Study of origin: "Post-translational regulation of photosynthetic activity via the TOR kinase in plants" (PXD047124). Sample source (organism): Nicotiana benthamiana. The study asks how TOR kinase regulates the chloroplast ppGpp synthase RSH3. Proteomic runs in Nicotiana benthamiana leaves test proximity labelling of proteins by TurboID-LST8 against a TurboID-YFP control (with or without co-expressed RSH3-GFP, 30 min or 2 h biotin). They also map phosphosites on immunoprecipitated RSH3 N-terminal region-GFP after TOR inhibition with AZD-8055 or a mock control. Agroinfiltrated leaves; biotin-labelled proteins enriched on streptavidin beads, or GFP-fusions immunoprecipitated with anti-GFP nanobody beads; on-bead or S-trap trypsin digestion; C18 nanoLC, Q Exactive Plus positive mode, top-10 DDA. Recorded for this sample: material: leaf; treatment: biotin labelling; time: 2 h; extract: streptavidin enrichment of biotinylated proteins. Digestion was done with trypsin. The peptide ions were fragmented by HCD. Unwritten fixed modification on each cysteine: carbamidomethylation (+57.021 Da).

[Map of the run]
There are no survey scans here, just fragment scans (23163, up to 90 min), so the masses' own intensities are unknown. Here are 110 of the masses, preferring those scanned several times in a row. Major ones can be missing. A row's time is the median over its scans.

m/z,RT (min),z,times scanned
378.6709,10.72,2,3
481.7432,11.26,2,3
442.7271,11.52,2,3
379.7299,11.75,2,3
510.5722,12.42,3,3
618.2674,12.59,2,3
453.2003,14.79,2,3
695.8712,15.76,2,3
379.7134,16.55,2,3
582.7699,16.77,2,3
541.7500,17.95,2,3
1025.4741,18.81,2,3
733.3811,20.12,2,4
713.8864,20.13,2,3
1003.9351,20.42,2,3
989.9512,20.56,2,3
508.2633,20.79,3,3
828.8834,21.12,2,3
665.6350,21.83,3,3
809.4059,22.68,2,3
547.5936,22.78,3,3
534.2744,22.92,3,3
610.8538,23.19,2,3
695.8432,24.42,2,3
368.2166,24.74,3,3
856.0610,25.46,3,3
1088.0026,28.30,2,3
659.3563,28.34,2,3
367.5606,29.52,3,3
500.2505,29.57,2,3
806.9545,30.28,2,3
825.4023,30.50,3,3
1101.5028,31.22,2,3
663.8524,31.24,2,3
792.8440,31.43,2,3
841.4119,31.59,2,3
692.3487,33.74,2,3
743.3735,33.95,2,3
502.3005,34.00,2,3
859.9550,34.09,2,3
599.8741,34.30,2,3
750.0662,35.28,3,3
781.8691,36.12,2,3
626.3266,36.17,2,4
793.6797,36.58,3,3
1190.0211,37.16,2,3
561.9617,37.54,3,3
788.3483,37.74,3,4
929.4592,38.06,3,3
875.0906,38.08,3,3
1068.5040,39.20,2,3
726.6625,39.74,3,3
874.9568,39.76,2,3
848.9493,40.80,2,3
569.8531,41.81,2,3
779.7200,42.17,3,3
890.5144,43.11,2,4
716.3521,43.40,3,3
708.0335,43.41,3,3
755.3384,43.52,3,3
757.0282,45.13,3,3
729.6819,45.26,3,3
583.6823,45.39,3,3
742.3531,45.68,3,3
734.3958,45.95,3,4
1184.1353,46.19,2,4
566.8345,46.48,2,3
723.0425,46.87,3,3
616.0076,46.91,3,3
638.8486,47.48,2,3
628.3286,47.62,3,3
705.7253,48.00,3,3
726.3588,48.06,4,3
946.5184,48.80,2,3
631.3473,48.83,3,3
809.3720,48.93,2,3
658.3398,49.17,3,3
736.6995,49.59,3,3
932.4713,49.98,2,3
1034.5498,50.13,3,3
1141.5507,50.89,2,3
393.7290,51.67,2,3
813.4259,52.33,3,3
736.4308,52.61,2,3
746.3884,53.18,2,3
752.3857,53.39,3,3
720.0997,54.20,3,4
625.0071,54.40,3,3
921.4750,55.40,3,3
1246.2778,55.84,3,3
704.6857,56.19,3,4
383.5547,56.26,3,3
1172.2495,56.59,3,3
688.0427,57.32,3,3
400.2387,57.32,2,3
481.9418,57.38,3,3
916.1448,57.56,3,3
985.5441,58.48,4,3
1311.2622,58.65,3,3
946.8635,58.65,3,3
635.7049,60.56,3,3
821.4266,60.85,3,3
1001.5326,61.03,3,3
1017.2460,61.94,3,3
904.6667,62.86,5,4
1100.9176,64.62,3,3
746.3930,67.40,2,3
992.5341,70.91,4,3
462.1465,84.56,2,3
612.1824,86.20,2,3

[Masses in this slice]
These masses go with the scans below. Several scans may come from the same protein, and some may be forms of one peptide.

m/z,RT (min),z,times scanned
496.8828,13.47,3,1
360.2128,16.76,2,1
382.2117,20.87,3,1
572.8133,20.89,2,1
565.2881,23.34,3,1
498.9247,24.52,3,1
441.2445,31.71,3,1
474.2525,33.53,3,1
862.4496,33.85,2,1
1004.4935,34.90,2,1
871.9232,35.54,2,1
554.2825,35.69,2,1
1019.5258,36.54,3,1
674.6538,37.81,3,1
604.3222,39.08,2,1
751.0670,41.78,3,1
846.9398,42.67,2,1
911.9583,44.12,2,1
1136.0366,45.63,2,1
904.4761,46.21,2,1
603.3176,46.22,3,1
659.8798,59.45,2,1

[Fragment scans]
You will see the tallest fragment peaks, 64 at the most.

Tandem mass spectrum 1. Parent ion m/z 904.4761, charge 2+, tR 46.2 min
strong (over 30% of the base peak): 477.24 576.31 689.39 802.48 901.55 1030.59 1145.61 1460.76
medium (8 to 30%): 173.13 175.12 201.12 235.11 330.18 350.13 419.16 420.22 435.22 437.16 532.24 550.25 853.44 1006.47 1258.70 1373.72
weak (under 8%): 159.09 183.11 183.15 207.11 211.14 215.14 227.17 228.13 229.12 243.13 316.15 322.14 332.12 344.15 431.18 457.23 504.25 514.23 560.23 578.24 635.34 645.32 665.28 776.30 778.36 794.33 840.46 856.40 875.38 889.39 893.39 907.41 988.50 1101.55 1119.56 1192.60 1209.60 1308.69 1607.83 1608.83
Fragment matches: y1 +R (175.12) | y4 +GST (420.22) | y5 +G (477.24) | y6 +V (576.31) | y7 +L (689.39) | y8 +I (802.48) | y9 +V (901.55) | y10 +E (1030.59) | y11 +D (1145.61) | y12 +I (1258.70) | y13 +D (1373.72) | y14 +S (1460.76) | y15 +F (1607.83) | b2 +LS (201.12) | b4 +FS (435.22) | b5 +D (550.25) | b7 +ID (778.36) | b8 +E (907.41) | b9 +V (1006.47) | b10 +I (1119.56) | b2-H2O (183.11) | b3-H2O (330.18) | b5-H2O (532.24) | b6-H2O (645.32) | b8-H2O (889.39) | b10-H2O (1101.55) | a2 (173.13) | internal SF-CO (207.11) | internal IL (227.17) | internal DI (229.12) | internal SF (235.11) | internal SDI (316.15) | internal SFS (322.14) | internal FSD-H2O (332.12) | internal DID (344.15) | internal FSD (350.13) | internal SDID (431.18) | internal SFSD (437.16) | internal IDEV (457.23) | y15 iso1 (1608.83)
Ranked matches:
#1 LSFSDIDEVILVGGSTR: 99%
Protein: Stromal 70 kDa heat shock-related protein, chloroplastic (LOC104225008, A0A1U7W8V2, Nicotiana sylvestris)

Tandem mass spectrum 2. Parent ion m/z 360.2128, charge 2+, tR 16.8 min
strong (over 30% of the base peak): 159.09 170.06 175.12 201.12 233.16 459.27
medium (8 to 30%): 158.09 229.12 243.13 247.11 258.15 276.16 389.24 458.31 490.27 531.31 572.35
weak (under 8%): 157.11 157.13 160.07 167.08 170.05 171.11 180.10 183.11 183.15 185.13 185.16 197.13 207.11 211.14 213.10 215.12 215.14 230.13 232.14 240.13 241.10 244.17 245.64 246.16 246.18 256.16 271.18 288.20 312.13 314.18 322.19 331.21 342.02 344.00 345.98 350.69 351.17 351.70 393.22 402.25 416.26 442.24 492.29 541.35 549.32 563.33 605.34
Fragment matches: y1 +R (175.12) | y2 +G (232.14) | y3 +V (331.21) | y4 +A (402.25) | y5 +G (459.27) | y6 +I (572.35) | y1-H2O (157.11) | y1-NH3 (158.09) | y2-NH3 (215.12) | y3-NH3 (314.18) | y5-NH3 (442.24) | a2 (233.16) | parent-NH3++ (351.70)
Ranked matches:
#1 FIGAVGR: 99%
Protein: Pleiotropic drug resistance protein 1 (PDR1, Q76CU2, Nicotiana tabacum)

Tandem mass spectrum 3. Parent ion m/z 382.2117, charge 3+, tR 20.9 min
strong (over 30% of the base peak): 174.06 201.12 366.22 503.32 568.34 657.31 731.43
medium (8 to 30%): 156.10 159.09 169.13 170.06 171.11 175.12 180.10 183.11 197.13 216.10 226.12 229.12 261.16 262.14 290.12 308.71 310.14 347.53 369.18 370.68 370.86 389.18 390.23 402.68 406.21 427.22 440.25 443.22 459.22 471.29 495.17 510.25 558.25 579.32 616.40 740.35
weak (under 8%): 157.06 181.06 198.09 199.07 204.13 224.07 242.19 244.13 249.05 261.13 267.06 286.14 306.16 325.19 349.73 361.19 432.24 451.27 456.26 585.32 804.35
Fragment matches: y2 +DK (262.14) | y3 +K (390.23) | y4 +L (503.32) | y5 +L (616.40) | y5++ (308.71) | y6 +D (731.43) | y6++ (366.22) | y8++ +GI (451.27) | y2-H2O (244.13) | a2 (216.10) | internal GID (286.14)
Ranked matches:
#1 NEGIDLLKDK: 99%
Protein: Stromal 70 kDa heat shock-related protein, chloroplastic (LOC104225008, A0A1U7W8V2, Nicotiana sylvestris)

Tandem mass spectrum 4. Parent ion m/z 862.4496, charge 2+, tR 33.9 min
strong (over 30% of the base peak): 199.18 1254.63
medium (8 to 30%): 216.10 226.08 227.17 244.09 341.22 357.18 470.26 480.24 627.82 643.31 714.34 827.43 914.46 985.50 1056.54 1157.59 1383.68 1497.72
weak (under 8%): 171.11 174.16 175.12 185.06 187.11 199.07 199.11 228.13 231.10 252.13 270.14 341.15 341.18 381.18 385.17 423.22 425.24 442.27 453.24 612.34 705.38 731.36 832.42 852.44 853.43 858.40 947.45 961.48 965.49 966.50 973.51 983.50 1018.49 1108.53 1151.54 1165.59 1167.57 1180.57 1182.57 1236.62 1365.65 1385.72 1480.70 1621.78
Fragment matches: y3 +FEK (423.22) | y4 +G (480.24) | y5 +Y (643.31) | y6 +A (714.34) | y7 +L (827.43) | y8 +S (914.46) | y9 +A (985.50) | y10 +A (1056.54) | y11 +T (1157.59) | y12 +P (1254.63) | y12++ (627.82) | y13 +E (1383.68) | y14 +N (1497.72) | b2 +II (227.17) | b3 +N (341.22) | b4 +E (470.26) | y12-H2O (1236.62) | y13-H2O (1365.65) | y14-NH3 (1480.70) | b4-NH3 (453.24) | a2 (199.18) | a4 (442.27) | internal PT-CO (171.11) | internal PT (199.11) | internal NE-CO (216.10) | internal NE-H2O (226.08) | internal IN (228.13) | internal NE (244.09) | internal PTA-H2O (252.13) | internal PTA (270.14) | internal NEP (341.15) | internal PTAA (341.18) | internal INE (357.18)
Ranked matches:
#1 IINEPTAASLAYGFEK: 99%
Protein: Stromal 70 kDa heat shock-related protein, chloroplastic (LOC104225008, A0A1U7W8V2, Nicotiana sylvestris)

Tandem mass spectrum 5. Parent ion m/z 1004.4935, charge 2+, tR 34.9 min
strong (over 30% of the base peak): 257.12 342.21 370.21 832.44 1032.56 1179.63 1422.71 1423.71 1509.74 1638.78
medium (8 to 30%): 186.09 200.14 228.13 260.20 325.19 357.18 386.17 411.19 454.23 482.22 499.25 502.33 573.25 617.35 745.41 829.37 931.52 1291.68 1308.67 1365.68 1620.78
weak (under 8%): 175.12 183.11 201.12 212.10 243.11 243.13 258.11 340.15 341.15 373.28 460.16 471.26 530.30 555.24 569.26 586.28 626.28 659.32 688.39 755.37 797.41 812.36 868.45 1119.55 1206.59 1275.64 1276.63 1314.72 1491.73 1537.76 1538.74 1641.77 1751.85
Fragment matches: y2 +LK (260.20) | y3 +I (373.28) | y4 +E (502.33) | y5 +D (617.35) | y6 +A (688.39) | y7 +G (745.41) | y8 +S (832.44) | y9 +V (931.52) | y10 +T (1032.56) | y11 +F (1179.63) | y12 +E (1308.67) | y13 +G (1365.68) | y14 +G (1422.71) | y15 +S (1509.74) | y15++ (755.37) | y16 +E (1638.78) | y17 +I (1751.85) | b3 +AAN (257.12) | b4 +I (370.21) | b5 +E (499.25) | b6 +S (586.28) | b9 +GGE (829.37) | y15-H2O (1491.73) | y16-H2O (1620.78) | b5-NH3 (482.22) | b6-NH3 (569.26) | b7-NH3 (626.28) | a4 (342.21) | a5 (471.26) | internal TV-H2O (183.11) | internal AN (186.09) | internal NI-CO (200.14) | internal TV (201.12) | internal NI (228.13) | internal NIE (357.18) | y14 iso1 (1423.71)
Ranked matches:
#1 AANIESGGEFTVSGADEILK: 99%
Protein: Glutaredoxin-dependent peroxiredoxin (LOC104248375, A0A1U7YW03, Nicotiana sylvestris)

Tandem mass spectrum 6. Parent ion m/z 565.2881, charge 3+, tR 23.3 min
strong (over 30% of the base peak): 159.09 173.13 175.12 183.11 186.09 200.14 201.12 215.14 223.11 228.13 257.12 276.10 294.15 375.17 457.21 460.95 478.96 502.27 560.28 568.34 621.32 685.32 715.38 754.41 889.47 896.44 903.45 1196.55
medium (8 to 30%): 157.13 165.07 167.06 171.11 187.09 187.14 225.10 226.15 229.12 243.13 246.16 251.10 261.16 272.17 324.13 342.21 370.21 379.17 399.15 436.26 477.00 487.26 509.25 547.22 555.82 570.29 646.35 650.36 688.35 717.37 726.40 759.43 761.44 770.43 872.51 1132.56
Fragment matches: y2 +M(+15.99)K (294.15) | y3 +Y (457.21) | y4 +I (570.29) | y5 +D (685.32) | y10 (1196.55) | b3 +AAN (257.12) | b4 +I (370.21) | b9 (896.44) | y5-CH4SO (621.32) | y10-CH4SO (1132.56) | a4 (342.21)
Ranked matches:
#1 AANIKPDADIDIYM(+15.99)K: 99%
Protein: Pleiotropic drug resistance protein 1 (PDR1, Q76CU2, Nicotiana tabacum)

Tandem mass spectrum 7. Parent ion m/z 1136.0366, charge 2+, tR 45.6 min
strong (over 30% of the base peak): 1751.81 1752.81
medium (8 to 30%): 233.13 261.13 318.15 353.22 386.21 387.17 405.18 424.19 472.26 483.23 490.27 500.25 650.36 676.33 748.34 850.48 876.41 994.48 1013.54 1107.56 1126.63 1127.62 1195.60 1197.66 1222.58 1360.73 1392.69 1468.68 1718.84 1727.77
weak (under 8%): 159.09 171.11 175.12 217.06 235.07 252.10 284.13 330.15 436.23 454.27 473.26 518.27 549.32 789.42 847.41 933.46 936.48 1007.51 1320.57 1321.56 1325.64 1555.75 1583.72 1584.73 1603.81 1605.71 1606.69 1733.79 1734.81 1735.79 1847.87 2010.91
Fragment matches: y1 +R (175.12) | y3 +FN (436.23) | y4 +L (549.32) | y5 +T (650.36) | y7 +TV (850.48) | y8 +Y (1013.54) | y9 +L (1126.63) | y10 +A (1197.66) | y11 +Y (1360.73) | y13 +NE (1603.81) | y14 +D (1718.84) | y15 +E (1847.87) | y16 +Y (2010.91) | b2 +M(+15.99)L (261.13) | b3 +Y (424.19) | a2 (233.13)
Ranked matches:
#1 M(+15.99)LYEDNEYALYTVTLFNR: 99%
Protein: V-type proton ATPase subunit C (LOC104234953, A0A1U7XB84, Nicotiana sylvestris)
Probably co-isolated: GLM(+15.99)SLPADGSESTAFIEDWVK, 2+, precursor 1135.03. Ions: b2 (171.11) | b3 (318.15) | b4 (405.18) | b5 (518.27) | y5 (676.33) | y6 (789.42) | y7 (936.48) | y10 (1195.60) | y14 (1583.72) | y16 (1751.81)

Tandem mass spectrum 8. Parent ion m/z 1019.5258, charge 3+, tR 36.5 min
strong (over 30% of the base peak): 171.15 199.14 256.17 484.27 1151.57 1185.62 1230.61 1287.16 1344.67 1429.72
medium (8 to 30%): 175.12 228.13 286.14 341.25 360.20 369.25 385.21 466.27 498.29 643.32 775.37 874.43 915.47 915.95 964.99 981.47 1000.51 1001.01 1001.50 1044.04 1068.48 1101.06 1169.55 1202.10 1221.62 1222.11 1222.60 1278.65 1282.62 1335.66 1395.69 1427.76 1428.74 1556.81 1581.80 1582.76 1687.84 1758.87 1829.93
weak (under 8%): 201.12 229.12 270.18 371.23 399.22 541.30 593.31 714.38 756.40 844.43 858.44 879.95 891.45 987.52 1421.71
Fragment matches: y1 +R (175.12) | y3 +GQ (360.20) | y7 (775.37) | y8 +V (874.43) | y9 +I (987.52) | y11 +PT (1185.62) | y11++ (593.31) | y14 +GGK (1427.76) | y14++ (714.38) | y15 +E (1556.81) | y16 +M (1687.84) | y16++ (844.43) | y17 +A (1758.87) | y17++ (879.95) | y18 +A (1829.93) | y18++ (915.47) | y19++ +V (964.99) | y20++ +A (1000.51) | y21++ +S (1044.04) | y22++ +N (1101.06) | y23++ +T (1151.57) | y24++ +T (1202.10) | y25++ +G (1230.61) | y26++ +L (1287.16) | y27++ +D (1344.67) | y29++ +GI (1429.72) | b2 +VV (199.14) | b3 +G (256.17) | b4 +I (369.25) | b5 +D (484.27) | y25-H2O++ (1221.62) | y25-NH3++ (1222.11) | y26-NH3++ (1278.65) | y27-H2O++ (1335.66) | b5-H2O (466.27) | a2 (171.15) | a4 (341.25) | internal VT (201.12) | internal ID (229.12) | internal VGI (270.18) | internal GID (286.14) | internal VGID (385.21) | internal GIDL (399.22) | y20++ iso1 (1001.01)
Ranked matches:
#1 VVGIDLGTTNSAVAAMEGGKPTIVTNAEGQR: 99%
Protein: Stromal 70 kDa heat shock-related protein, chloroplastic (LOC104225008, A0A1U7W8V2, Nicotiana sylvestris)

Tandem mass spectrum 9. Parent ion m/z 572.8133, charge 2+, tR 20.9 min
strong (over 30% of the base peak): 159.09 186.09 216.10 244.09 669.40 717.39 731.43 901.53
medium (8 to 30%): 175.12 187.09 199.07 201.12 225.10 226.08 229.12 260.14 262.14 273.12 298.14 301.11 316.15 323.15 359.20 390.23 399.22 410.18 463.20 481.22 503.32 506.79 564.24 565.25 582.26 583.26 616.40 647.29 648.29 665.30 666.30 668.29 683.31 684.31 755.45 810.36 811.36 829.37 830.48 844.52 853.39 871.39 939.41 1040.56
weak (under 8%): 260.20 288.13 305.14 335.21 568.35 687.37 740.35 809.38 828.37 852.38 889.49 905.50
Same neutral mass as scan 3, in a different charge state and at about the same time. The peaks in common include that scan's y2, y3, y4, y5 and y6.
Fragment matches: y2 +DK (262.14) | y3 +K (390.23) | y4 +L (503.32) | y5 +L (616.40) | y6 +D (731.43) | y7 +I (844.52) | y8 +G (901.53) | b2 +NE (244.09) | b3 +G (301.11) | y9-H2O++ (506.79) | b2-H2O (226.08) | a2 (216.10) | a3 (273.12) | internal GIDL (399.22)
Ranked matches:
#1 NEGIDLLKDK: 99%
Protein: Stromal 70 kDa heat shock-related protein, chloroplastic (LOC104225008, A0A1U7W8V2, Nicotiana sylvestris)

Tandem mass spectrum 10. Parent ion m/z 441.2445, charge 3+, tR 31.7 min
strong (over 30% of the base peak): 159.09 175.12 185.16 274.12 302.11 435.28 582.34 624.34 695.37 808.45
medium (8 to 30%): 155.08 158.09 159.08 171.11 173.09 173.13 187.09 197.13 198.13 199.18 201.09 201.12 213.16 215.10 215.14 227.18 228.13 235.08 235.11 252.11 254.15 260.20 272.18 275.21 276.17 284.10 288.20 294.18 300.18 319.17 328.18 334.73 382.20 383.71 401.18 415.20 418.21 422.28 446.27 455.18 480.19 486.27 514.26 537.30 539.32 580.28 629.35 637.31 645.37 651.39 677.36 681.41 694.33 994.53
Fragment matches: y2 +KK (275.21) | y3 +F (422.28) | y4 +D (537.30) | y5 +S (624.34) | y6 +A (695.37) | y7 +L (808.45) | y8 +W (994.53) | b2 +IV (213.16) | b3 +D (328.18) | b4 +W (514.26) | y6-H2O (677.36) | a2 (185.16) | a4 (486.27) | internal VDW (401.18) | internal DWL (415.20) | Imm-W (159.09)
Ranked matches:
#1 IVDWLASDFKK: 99%
Protein: Stromal 70 kDa heat shock-related protein, chloroplastic (LOC104225008, A0A1U7W8V2, Nicotiana sylvestris)

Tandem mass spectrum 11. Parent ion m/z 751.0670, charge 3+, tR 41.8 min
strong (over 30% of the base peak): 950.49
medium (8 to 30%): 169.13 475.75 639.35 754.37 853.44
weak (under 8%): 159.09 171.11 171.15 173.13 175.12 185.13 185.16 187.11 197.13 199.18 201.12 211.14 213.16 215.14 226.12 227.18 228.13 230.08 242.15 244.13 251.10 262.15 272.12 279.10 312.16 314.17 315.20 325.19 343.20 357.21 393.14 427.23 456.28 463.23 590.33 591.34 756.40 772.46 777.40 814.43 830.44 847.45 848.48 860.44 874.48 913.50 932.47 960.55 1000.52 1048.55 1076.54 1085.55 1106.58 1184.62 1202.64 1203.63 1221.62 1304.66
Fragment matches: y1 +R (175.12) | y5 (639.35) | y6 +D (754.37) | y7 +V (853.44) | y7++ (427.23) | y8 +P (950.49) | y8++ (475.75) | y10 +GV (1106.58) | y11 +D (1221.62) | b2 +VS (187.11) | b3 +G (244.13) | b4 +V (343.20) | b5 +L (456.28) | b13 (1202.64) | b3-H2O (226.12) | b4-H2O (325.19) | b10-H2O (913.50) | b13-H2O (1184.62) | a4 (315.20) | internal VP-CO (169.13) | internal LS-CO (173.13) | internal VL-CO (185.16) | internal VP (197.13) | internal LS (201.12) | internal VL (213.16) | internal LT (215.14) | internal SY (251.10) | internal VDG (272.12) | internal PVD (312.16) | internal SGVL (357.21)
Ranked matches:
#1 VSGVLSSSLTVDGVPVDSYLTR: 99%
Protein: V-type proton ATPase subunit C (LOC104234953, A0A1U7XB84, Nicotiana sylvestris)

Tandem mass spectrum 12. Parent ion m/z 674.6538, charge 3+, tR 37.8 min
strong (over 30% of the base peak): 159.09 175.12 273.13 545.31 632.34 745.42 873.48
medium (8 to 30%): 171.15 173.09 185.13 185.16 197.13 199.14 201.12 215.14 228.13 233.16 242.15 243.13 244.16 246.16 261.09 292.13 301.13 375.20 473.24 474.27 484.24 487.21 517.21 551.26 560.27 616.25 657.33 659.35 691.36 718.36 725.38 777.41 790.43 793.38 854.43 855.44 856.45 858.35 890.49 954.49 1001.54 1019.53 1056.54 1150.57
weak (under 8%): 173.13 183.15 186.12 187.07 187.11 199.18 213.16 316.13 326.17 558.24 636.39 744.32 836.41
Fragment matches: y1 +R (175.12) | y2 +A (246.16) | y3 +E (375.20) | y4 +V (474.27) | y5 +A (545.31) | y6 +S (632.34) | y7 +L (745.42) | y8 +Q (873.48) | y9 +Q (1001.54) | b2 +NW (301.13) | b3 +W (487.21) | b4 +E (616.25) | b6 +GA (744.32) | b7 +N (858.35) | y8-NH3 (856.45) | a2 (273.13) | internal LS-CO (173.13) | internal EG (187.07) | internal LS (201.12) | internal QL (242.15) | internal YQ (292.13) | internal WE (316.13) | Imm-W (159.09)
Ranked matches:
#1 NWWEGANYQQLSAVEAR: 99%
Protein: Xyloglucan endotransglucosylase/hydrolase (LOC104239360, A0A1U7XZ87, Nicotiana sylvestris)

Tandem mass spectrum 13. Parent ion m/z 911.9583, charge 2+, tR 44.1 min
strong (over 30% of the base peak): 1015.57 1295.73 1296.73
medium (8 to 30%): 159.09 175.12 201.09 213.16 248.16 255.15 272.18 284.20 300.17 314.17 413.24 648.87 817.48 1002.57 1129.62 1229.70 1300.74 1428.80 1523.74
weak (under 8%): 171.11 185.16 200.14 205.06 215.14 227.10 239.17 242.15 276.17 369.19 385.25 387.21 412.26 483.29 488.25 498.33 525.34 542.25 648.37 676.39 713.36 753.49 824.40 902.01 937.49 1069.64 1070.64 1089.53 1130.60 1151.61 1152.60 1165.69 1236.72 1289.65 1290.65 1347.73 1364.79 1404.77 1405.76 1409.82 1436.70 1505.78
Fragment matches: y2 +TK (248.16) | y6 (676.39) | y9 +PEL (1015.57) | y10 +N (1129.62) | y11 +C (1289.65) | y12 +F (1436.70) | y13 +S (1523.74) | b2 +WL (300.17) | b3 +S (387.21) | b3-H2O (369.19) | a2 (272.18) | internal PELSD (542.25) | Imm-W (159.09) | y11 iso1 (1290.65)
Ranked matches:
#1 WLSFCNPELSDIITK: 99%
Protein: Alpha-1,4 glucan phosphorylase (LOC104227105, A0A1U7WS86, Nicotiana sylvestris)
Probably co-isolated: LVAEIPEGGVLLLENVR, 2+, precursor 911.03. Ions: y1 (175.12) | b2 (213.16) | b3 (284.20) | b4 (413.24) | y10 (1069.64) | y12 (1295.73)

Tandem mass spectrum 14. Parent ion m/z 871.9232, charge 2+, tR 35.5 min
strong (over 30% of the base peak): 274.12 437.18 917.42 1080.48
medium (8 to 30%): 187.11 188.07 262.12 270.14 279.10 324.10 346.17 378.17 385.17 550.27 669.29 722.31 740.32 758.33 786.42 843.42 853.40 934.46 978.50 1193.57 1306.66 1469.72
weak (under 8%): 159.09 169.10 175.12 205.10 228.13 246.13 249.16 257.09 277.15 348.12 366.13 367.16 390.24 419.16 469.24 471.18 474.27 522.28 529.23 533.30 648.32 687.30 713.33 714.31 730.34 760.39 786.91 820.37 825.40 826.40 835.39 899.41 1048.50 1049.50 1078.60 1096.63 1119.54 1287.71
Fragment matches: y5 (533.30) | y6 +D (648.32) | y8 +GD (820.37) | y9 +P (917.42) | y10 +Y (1080.48) | y11 +L (1193.57) | y12 +I (1306.66) | y13 +Y (1469.72) | b2 +IC (274.12) | b3 +Y (437.18) | b4 +I (550.27) | b6 +LY (826.40) | y2-NH3 (187.11) | y9-H2O (899.41) | a2 (246.13) | a4 (522.28) | internal YI-CO (249.16) | internal YI (277.15) | internal CY (324.10) | internal YIL (390.24)
Ranked matches:
#1 ICYILYPGDDSLEGK: 99%
Protein: Alpha-1,4 glucan phosphorylase (LOC104227105, A0A1U7WS86, Nicotiana sylvestris)

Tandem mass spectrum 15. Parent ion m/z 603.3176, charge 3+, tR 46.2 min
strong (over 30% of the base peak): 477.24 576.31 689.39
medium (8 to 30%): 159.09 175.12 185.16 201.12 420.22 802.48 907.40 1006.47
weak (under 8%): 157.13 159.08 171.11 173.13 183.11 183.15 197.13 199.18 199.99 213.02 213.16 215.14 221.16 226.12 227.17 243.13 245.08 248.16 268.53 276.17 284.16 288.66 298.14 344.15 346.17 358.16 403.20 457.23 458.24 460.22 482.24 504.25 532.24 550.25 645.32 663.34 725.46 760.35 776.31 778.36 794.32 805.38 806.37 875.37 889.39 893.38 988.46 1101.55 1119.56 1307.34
Same neutral mass as scan 1, at another charge and at about the same time. Shared peaks include that scan's b9, b10, y1, y4, y5, y6, y7 and y8.
Fragment matches: y1 +R (175.12) | y2 +T (276.17) | y4 +GS (420.22) | y5 +G (477.24) | y6 +V (576.31) | y6++ (288.66) | y7 +L (689.39) | y8 +I (802.48) | b2 +LS (201.12) | b5 +FSD (550.25) | b6 +I (663.34) | b7 +D (778.36) | b8 +E (907.40) | b9 +V (1006.47) | b10 +I (1119.56) | y3-NH3 (346.17) | y4-NH3 (403.20) | y5-NH3 (460.22) | b2-H2O (183.11) | b5-H2O (532.24) | b6-H2O (645.32) | b7-H2O (760.35) | b8-H2O (889.39) | b9-H2O (988.46) | b10-H2O (1101.55) | a2 (173.13) | internal VI-CO (185.16) | internal IL-CO (199.18) | internal VI (213.16) | internal IL (227.17) | internal DE (245.08) | internal DID (344.15) | internal IDE (358.16) | internal IDEV (457.23)
Ranked matches:
#1 LSFSDIDEVILVGGSTR: 99%
Protein: Stromal 70 kDa heat shock-related protein, chloroplastic (LOC104225008, A0A1U7W8V2, Nicotiana sylvestris)

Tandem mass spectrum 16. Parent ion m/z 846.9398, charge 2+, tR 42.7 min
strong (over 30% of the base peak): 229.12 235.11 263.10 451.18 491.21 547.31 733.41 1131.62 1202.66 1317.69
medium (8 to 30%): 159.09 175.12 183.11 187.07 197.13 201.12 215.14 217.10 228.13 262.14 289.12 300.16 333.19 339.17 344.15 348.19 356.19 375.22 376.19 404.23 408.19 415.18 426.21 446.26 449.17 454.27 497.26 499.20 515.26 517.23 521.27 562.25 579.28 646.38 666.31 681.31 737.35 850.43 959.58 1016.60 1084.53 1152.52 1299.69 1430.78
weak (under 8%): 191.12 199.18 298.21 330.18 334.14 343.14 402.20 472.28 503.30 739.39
Fragment matches: y2 +DK (262.14) | y3 +I (375.22) | y4 +A (446.26) | y5 +T (547.31) | y6 +V (646.38) | y7 +S (733.41) | y9 +IL (959.58) | y10 +G (1016.60) | y11 +N(+0.98) (1131.62) | y12 +A (1202.66) | y13 +D (1317.69) | b2 +FD (263.10) | b3 +I (376.19) | b4 +D (491.21) | b5 +A (562.25) | y13-H2O (1299.69) | a2 (235.11) | a3 (348.19) | internal LS-H2O (183.11) | internal DA (187.07) | internal LS (201.12) | internal DI (229.12) | internal IDA (300.16) | internal DID (344.15) | internal DIDA (415.18)
Ranked matches:
#1 FDIDAN(+0.98)GILSVTAIDK: 99%
Protein: Stromal 70 kDa heat shock-related protein, chloroplastic (LOC104225008, A0A1U7W8V2, Nicotiana sylvestris)

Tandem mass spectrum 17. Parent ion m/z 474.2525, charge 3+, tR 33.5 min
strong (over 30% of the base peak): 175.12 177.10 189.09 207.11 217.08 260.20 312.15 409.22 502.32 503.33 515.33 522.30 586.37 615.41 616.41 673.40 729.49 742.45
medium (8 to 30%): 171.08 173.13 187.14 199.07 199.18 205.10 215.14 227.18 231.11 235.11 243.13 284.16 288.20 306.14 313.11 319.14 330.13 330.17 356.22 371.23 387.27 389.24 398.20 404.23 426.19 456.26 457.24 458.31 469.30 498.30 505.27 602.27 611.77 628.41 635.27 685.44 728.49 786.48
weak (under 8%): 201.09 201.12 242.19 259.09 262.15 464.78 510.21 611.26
Fragment matches: y1 +R (175.12) | y2 +L (288.20) | y3 +V (387.27) | y4 +Q (515.33) | y5 +A (586.37) | y6 +S (673.40) | y7 +I (786.48) | b2 +SF (235.11) | b3 +A (306.14) | b6 +AEE (635.27) | y4-NH3 (498.30) | a2 (207.11) | internal EIS-H2O (312.15) | internal AEE (330.13) | internal EIS (330.17)
Ranked matches:
#1 SFAAEEISAQVLR: 99%
Protein: Stromal 70 kDa heat shock-related protein, chloroplastic (LOC104225008, A0A1U7W8V2, Nicotiana sylvestris)

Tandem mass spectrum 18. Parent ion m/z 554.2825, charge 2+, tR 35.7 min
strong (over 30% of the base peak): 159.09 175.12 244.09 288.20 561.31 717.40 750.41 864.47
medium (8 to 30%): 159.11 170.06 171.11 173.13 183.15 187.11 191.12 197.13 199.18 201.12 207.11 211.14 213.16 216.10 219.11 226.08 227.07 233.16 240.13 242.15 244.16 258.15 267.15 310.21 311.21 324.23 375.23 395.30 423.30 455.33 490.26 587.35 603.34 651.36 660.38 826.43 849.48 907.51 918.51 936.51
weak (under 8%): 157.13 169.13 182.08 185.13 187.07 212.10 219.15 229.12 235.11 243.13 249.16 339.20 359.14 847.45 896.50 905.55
Fragment matches: y1 +R (175.12) | y2 +I (288.20) | y3 +S (375.23) | y4 +W (561.31) | y5 +V (660.38) | y6 +G (717.40) | y7 +F (864.47) | b2 +DQ (244.09) | y7-NH3 (847.45) | b2-H2O (226.08) | b2-NH3 (227.07) | a2 (216.10) | internal SI-CO (173.13) | internal SI (201.12) | Imm-W (159.09)
Ranked matches:
#1 DQFGVWSIR: 99%
Protein: 1,4-alpha-glucan branching enzyme (LOC104234205, A0A1U7XGH7, Nicotiana sylvestris)
Probably co-isolated: GLSVFISDIR, 2+, precursor 553.81. Ions: b2 (171.11) | b3 (258.15) | y4 (490.26) | y5 (603.34) | y6 (750.41) | y7 (849.48) | y8 (936.51)

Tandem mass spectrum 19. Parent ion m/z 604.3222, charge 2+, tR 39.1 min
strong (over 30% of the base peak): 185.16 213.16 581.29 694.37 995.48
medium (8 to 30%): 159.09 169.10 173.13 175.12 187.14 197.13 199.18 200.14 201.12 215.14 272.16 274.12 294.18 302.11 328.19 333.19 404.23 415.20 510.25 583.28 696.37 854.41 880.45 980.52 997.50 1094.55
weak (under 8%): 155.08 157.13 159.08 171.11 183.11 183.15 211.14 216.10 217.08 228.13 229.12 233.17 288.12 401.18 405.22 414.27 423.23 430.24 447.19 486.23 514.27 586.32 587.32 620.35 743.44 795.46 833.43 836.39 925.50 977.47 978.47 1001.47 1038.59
Fragment matches: no ion series assigned
Ranked matches: not identified

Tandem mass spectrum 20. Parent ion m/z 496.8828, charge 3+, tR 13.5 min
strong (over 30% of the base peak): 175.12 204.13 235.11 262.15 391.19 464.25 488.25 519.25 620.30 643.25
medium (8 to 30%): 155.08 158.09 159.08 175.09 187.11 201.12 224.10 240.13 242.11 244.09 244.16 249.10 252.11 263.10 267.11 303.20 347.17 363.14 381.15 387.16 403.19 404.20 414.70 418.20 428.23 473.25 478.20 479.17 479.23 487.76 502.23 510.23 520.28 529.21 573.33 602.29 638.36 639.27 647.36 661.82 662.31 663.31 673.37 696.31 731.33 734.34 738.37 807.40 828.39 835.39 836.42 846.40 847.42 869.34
Fragment matches: y1 +R (175.12) | y2 +S (262.15) | y3 +E (391.19) | y4 +Q (519.25) | y5 +T (620.30) | y7 +PE (846.40) | b2 +DF (263.10) | b4 +EH (529.21) | b5 +N (643.25) | b7 +PE (869.34) | y1-NH3 (158.09) | y4-NH3 (502.23) | y5-H2O (602.29) | y6-H2O (731.33) | y7-H2O (828.39) | y7-H2O++ (414.70) | a2 (235.11) | internal EH-H2O (249.10) | internal HN (252.11) | internal EH (267.11) | internal EHN-H2O (363.14) | internal EHN (381.15)
Ranked matches:
#1 DFEHNPETQESR: 99%
Protein: V-type proton ATPase subunit C (LOC104234953, A0A1U7XB84, Nicotiana sylvestris)

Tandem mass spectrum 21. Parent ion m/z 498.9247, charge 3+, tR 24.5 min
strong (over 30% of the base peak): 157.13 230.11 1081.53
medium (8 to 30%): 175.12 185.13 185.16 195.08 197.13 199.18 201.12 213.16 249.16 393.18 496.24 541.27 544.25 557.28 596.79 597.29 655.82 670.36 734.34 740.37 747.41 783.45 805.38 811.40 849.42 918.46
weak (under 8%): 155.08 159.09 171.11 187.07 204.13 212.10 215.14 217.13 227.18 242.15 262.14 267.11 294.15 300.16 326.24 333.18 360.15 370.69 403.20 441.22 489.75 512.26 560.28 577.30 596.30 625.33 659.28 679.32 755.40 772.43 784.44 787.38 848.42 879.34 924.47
Fragment matches: y2 +DK (262.14) | y3 +A (333.18) | y4 +Y (496.24) | y5 +T (597.29) | y6 +H (734.34) | y7 +A (805.38) | y7++ (403.20) | y8 +I (918.46) | y9 +Y (1081.53) | y9++ (541.27) | y11++ +TQ (655.82) | b2 +AI (185.13) | b5 +TQY (577.30) | y7-H2O (787.38) | y10-H2O++ (596.30) | y10-NH3++ (596.79) | a2 (157.13) | internal AD (187.07) | internal IT-H2O (197.13) | internal TQ-H2O (212.10) | internal IT (215.14) | internal TQ (230.11) | internal TQY (393.18)
Ranked matches:
#1 AITQYIAHTYADK: 99%
Protein: glutathione transferase (LOC104236926, A0A1U7XQS6, Nicotiana sylvestris)
Probably co-isolated: VLILGGGPNR, 2+, precursor 498.30. Ions: y1 (175.12) | b2 (213.16) | b3 (326.24) | y6 (557.28) | y7 (670.36) | y8 (783.45)

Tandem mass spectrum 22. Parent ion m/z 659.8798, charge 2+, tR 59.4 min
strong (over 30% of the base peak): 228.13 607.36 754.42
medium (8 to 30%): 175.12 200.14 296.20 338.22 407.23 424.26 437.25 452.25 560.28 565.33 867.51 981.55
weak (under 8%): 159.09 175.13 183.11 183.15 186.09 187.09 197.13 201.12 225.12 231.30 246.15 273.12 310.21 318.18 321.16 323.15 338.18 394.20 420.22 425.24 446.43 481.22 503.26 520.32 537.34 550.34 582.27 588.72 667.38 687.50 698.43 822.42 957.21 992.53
Fragment matches: y1 +R (175.12) | y2 +Y (338.18) | y3 +V (437.25) | y4 +I (550.34) | y5 +G (607.36) | y6 +F (754.42) | y7 +I (867.51) | y8 +N (981.55) | b2 +(-17.03)-QL (225.12) | b4 +LN (452.25) | b5 +I (565.33) | y2-NH3 (321.16) | y3-NH3 (420.22) | a2 (197.13) | a3 (310.21) | a4 (424.26) | a5 (537.34) | internal LN-CO (200.14) | internal LN (228.13) | internal IFG (318.18)
Ranked matches:
#1 (-17.03)-QLLNIFGIVYR: 99%
Protein: Alpha-1,4 glucan phosphorylase (LOC104227105, A0A1U7WS86, Nicotiana sylvestris)

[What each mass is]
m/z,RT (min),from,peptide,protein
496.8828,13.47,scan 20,DFEHNPETQESR,V-type proton ATPase subunit C (A0A1U7XB84)
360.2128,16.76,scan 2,FIGAVGR,PDR1
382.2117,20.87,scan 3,NEGIDLLKDK,"Stromal 70 kDa heat shock-related protein, chloroplastic (A0A1U7W8V2)"
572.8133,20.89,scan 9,NEGIDLLKDK,"Stromal 70 kDa heat shock-related protein, chloroplastic (A0A1U7W8V2)"
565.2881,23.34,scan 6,AANIKPDADIDIYM(+15.99)K,PDR1
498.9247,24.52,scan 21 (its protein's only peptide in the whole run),AITQYIAHTYADK,glutathione transferase (A0A1U7XQS6) (rests on one peptide)
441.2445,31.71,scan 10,IVDWLASDFKK,"Stromal 70 kDa heat shock-related protein, chloroplastic (A0A1U7W8V2)"
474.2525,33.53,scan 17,SFAAEEISAQVLR,"Stromal 70 kDa heat shock-related protein, chloroplastic (A0A1U7W8V2)"
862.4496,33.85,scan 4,IINEPTAASLAYGFEK,"Stromal 70 kDa heat shock-related protein, chloroplastic (A0A1U7W8V2)"
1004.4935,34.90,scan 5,AANIESGGEFTVSGADEILK,Glutaredoxin-dependent peroxiredoxin (A0A1U7YW03)
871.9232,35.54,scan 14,ICYILYPGDDSLEGK,"Alpha-1,4 glucan phosphorylase (A0A1U7WS86)"
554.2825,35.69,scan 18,DQFGVWSIR,"1,4-alpha-glucan branching enzyme (A0A1U7XGH7)"
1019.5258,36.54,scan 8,VVGIDLGTTNSAVAAMEGGKPTIVTNAEGQR,"Stromal 70 kDa heat shock-related protein, chloroplastic (A0A1U7W8V2)"
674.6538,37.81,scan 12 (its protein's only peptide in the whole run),NWWEGANYQQLSAVEAR,Xyloglucan endotransglucosylase/hydrolase (A0A1U7XZ87) (rests on one peptide)
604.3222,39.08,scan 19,unassigned,-
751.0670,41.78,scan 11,VSGVLSSSLTVDGVPVDSYLTR,V-type proton ATPase subunit C (A0A1U7XB84)
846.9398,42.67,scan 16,FDIDAN(+0.98)GILSVTAIDK,"Stromal 70 kDa heat shock-related protein, chloroplastic (A0A1U7W8V2)"
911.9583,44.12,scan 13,WLSFCNPELSDIITK,"Alpha-1,4 glucan phosphorylase (A0A1U7WS86)"
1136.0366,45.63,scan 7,M(+15.99)LYEDNEYALYTVTLFNR,V-type proton ATPase subunit C (A0A1U7XB84)
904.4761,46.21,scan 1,LSFSDIDEVILVGGSTR,"Stromal 70 kDa heat shock-related protein, chloroplastic (A0A1U7W8V2)"
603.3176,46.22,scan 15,LSFSDIDEVILVGGSTR,"Stromal 70 kDa heat shock-related protein, chloroplastic (A0A1U7W8V2)"
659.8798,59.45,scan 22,(-17.03)-QLLNIFGIVYR,"Alpha-1,4 glucan phosphorylase (A0A1U7WS86)"

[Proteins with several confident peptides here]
- Scans 1, 3, 4, 8, 9, 10, 15, 16 and 17: 7 peptides of Stromal 70 kDa heat shock-related protein, chloroplastic (LOC104225008, A0A1U7W8V2, Nicotiana sylvestris). These scans cover residues 69-99, 174-186, 233-248, 296-316, 389-405 and 536-551 of its 706 residues.
- Scans 2 and 6: 2 peptides of Pleiotropic drug resistance protein 1 (PDR1, Q76CU2, Nicotiana tabacum). These scans cover residues 281-295 and 665-671 of its 1434 residues.
- Scans 7, 11 and 20: 3 peptides of V-type proton ATPase subunit C (LOC104234953, A0A1U7XB84, Nicotiana sylvestris). These scans cover residues 85-106, 216-233 and 251-262 of its 376 residues.
- Scans 13, 14 and 22: 3 peptides of Alpha-1,4 glucan phosphorylase (LOC104227105, A0A1U7WS86, Nicotiana sylvestris). These scans cover residues 335-349, 634-648 and 720-730 of its 982 residues.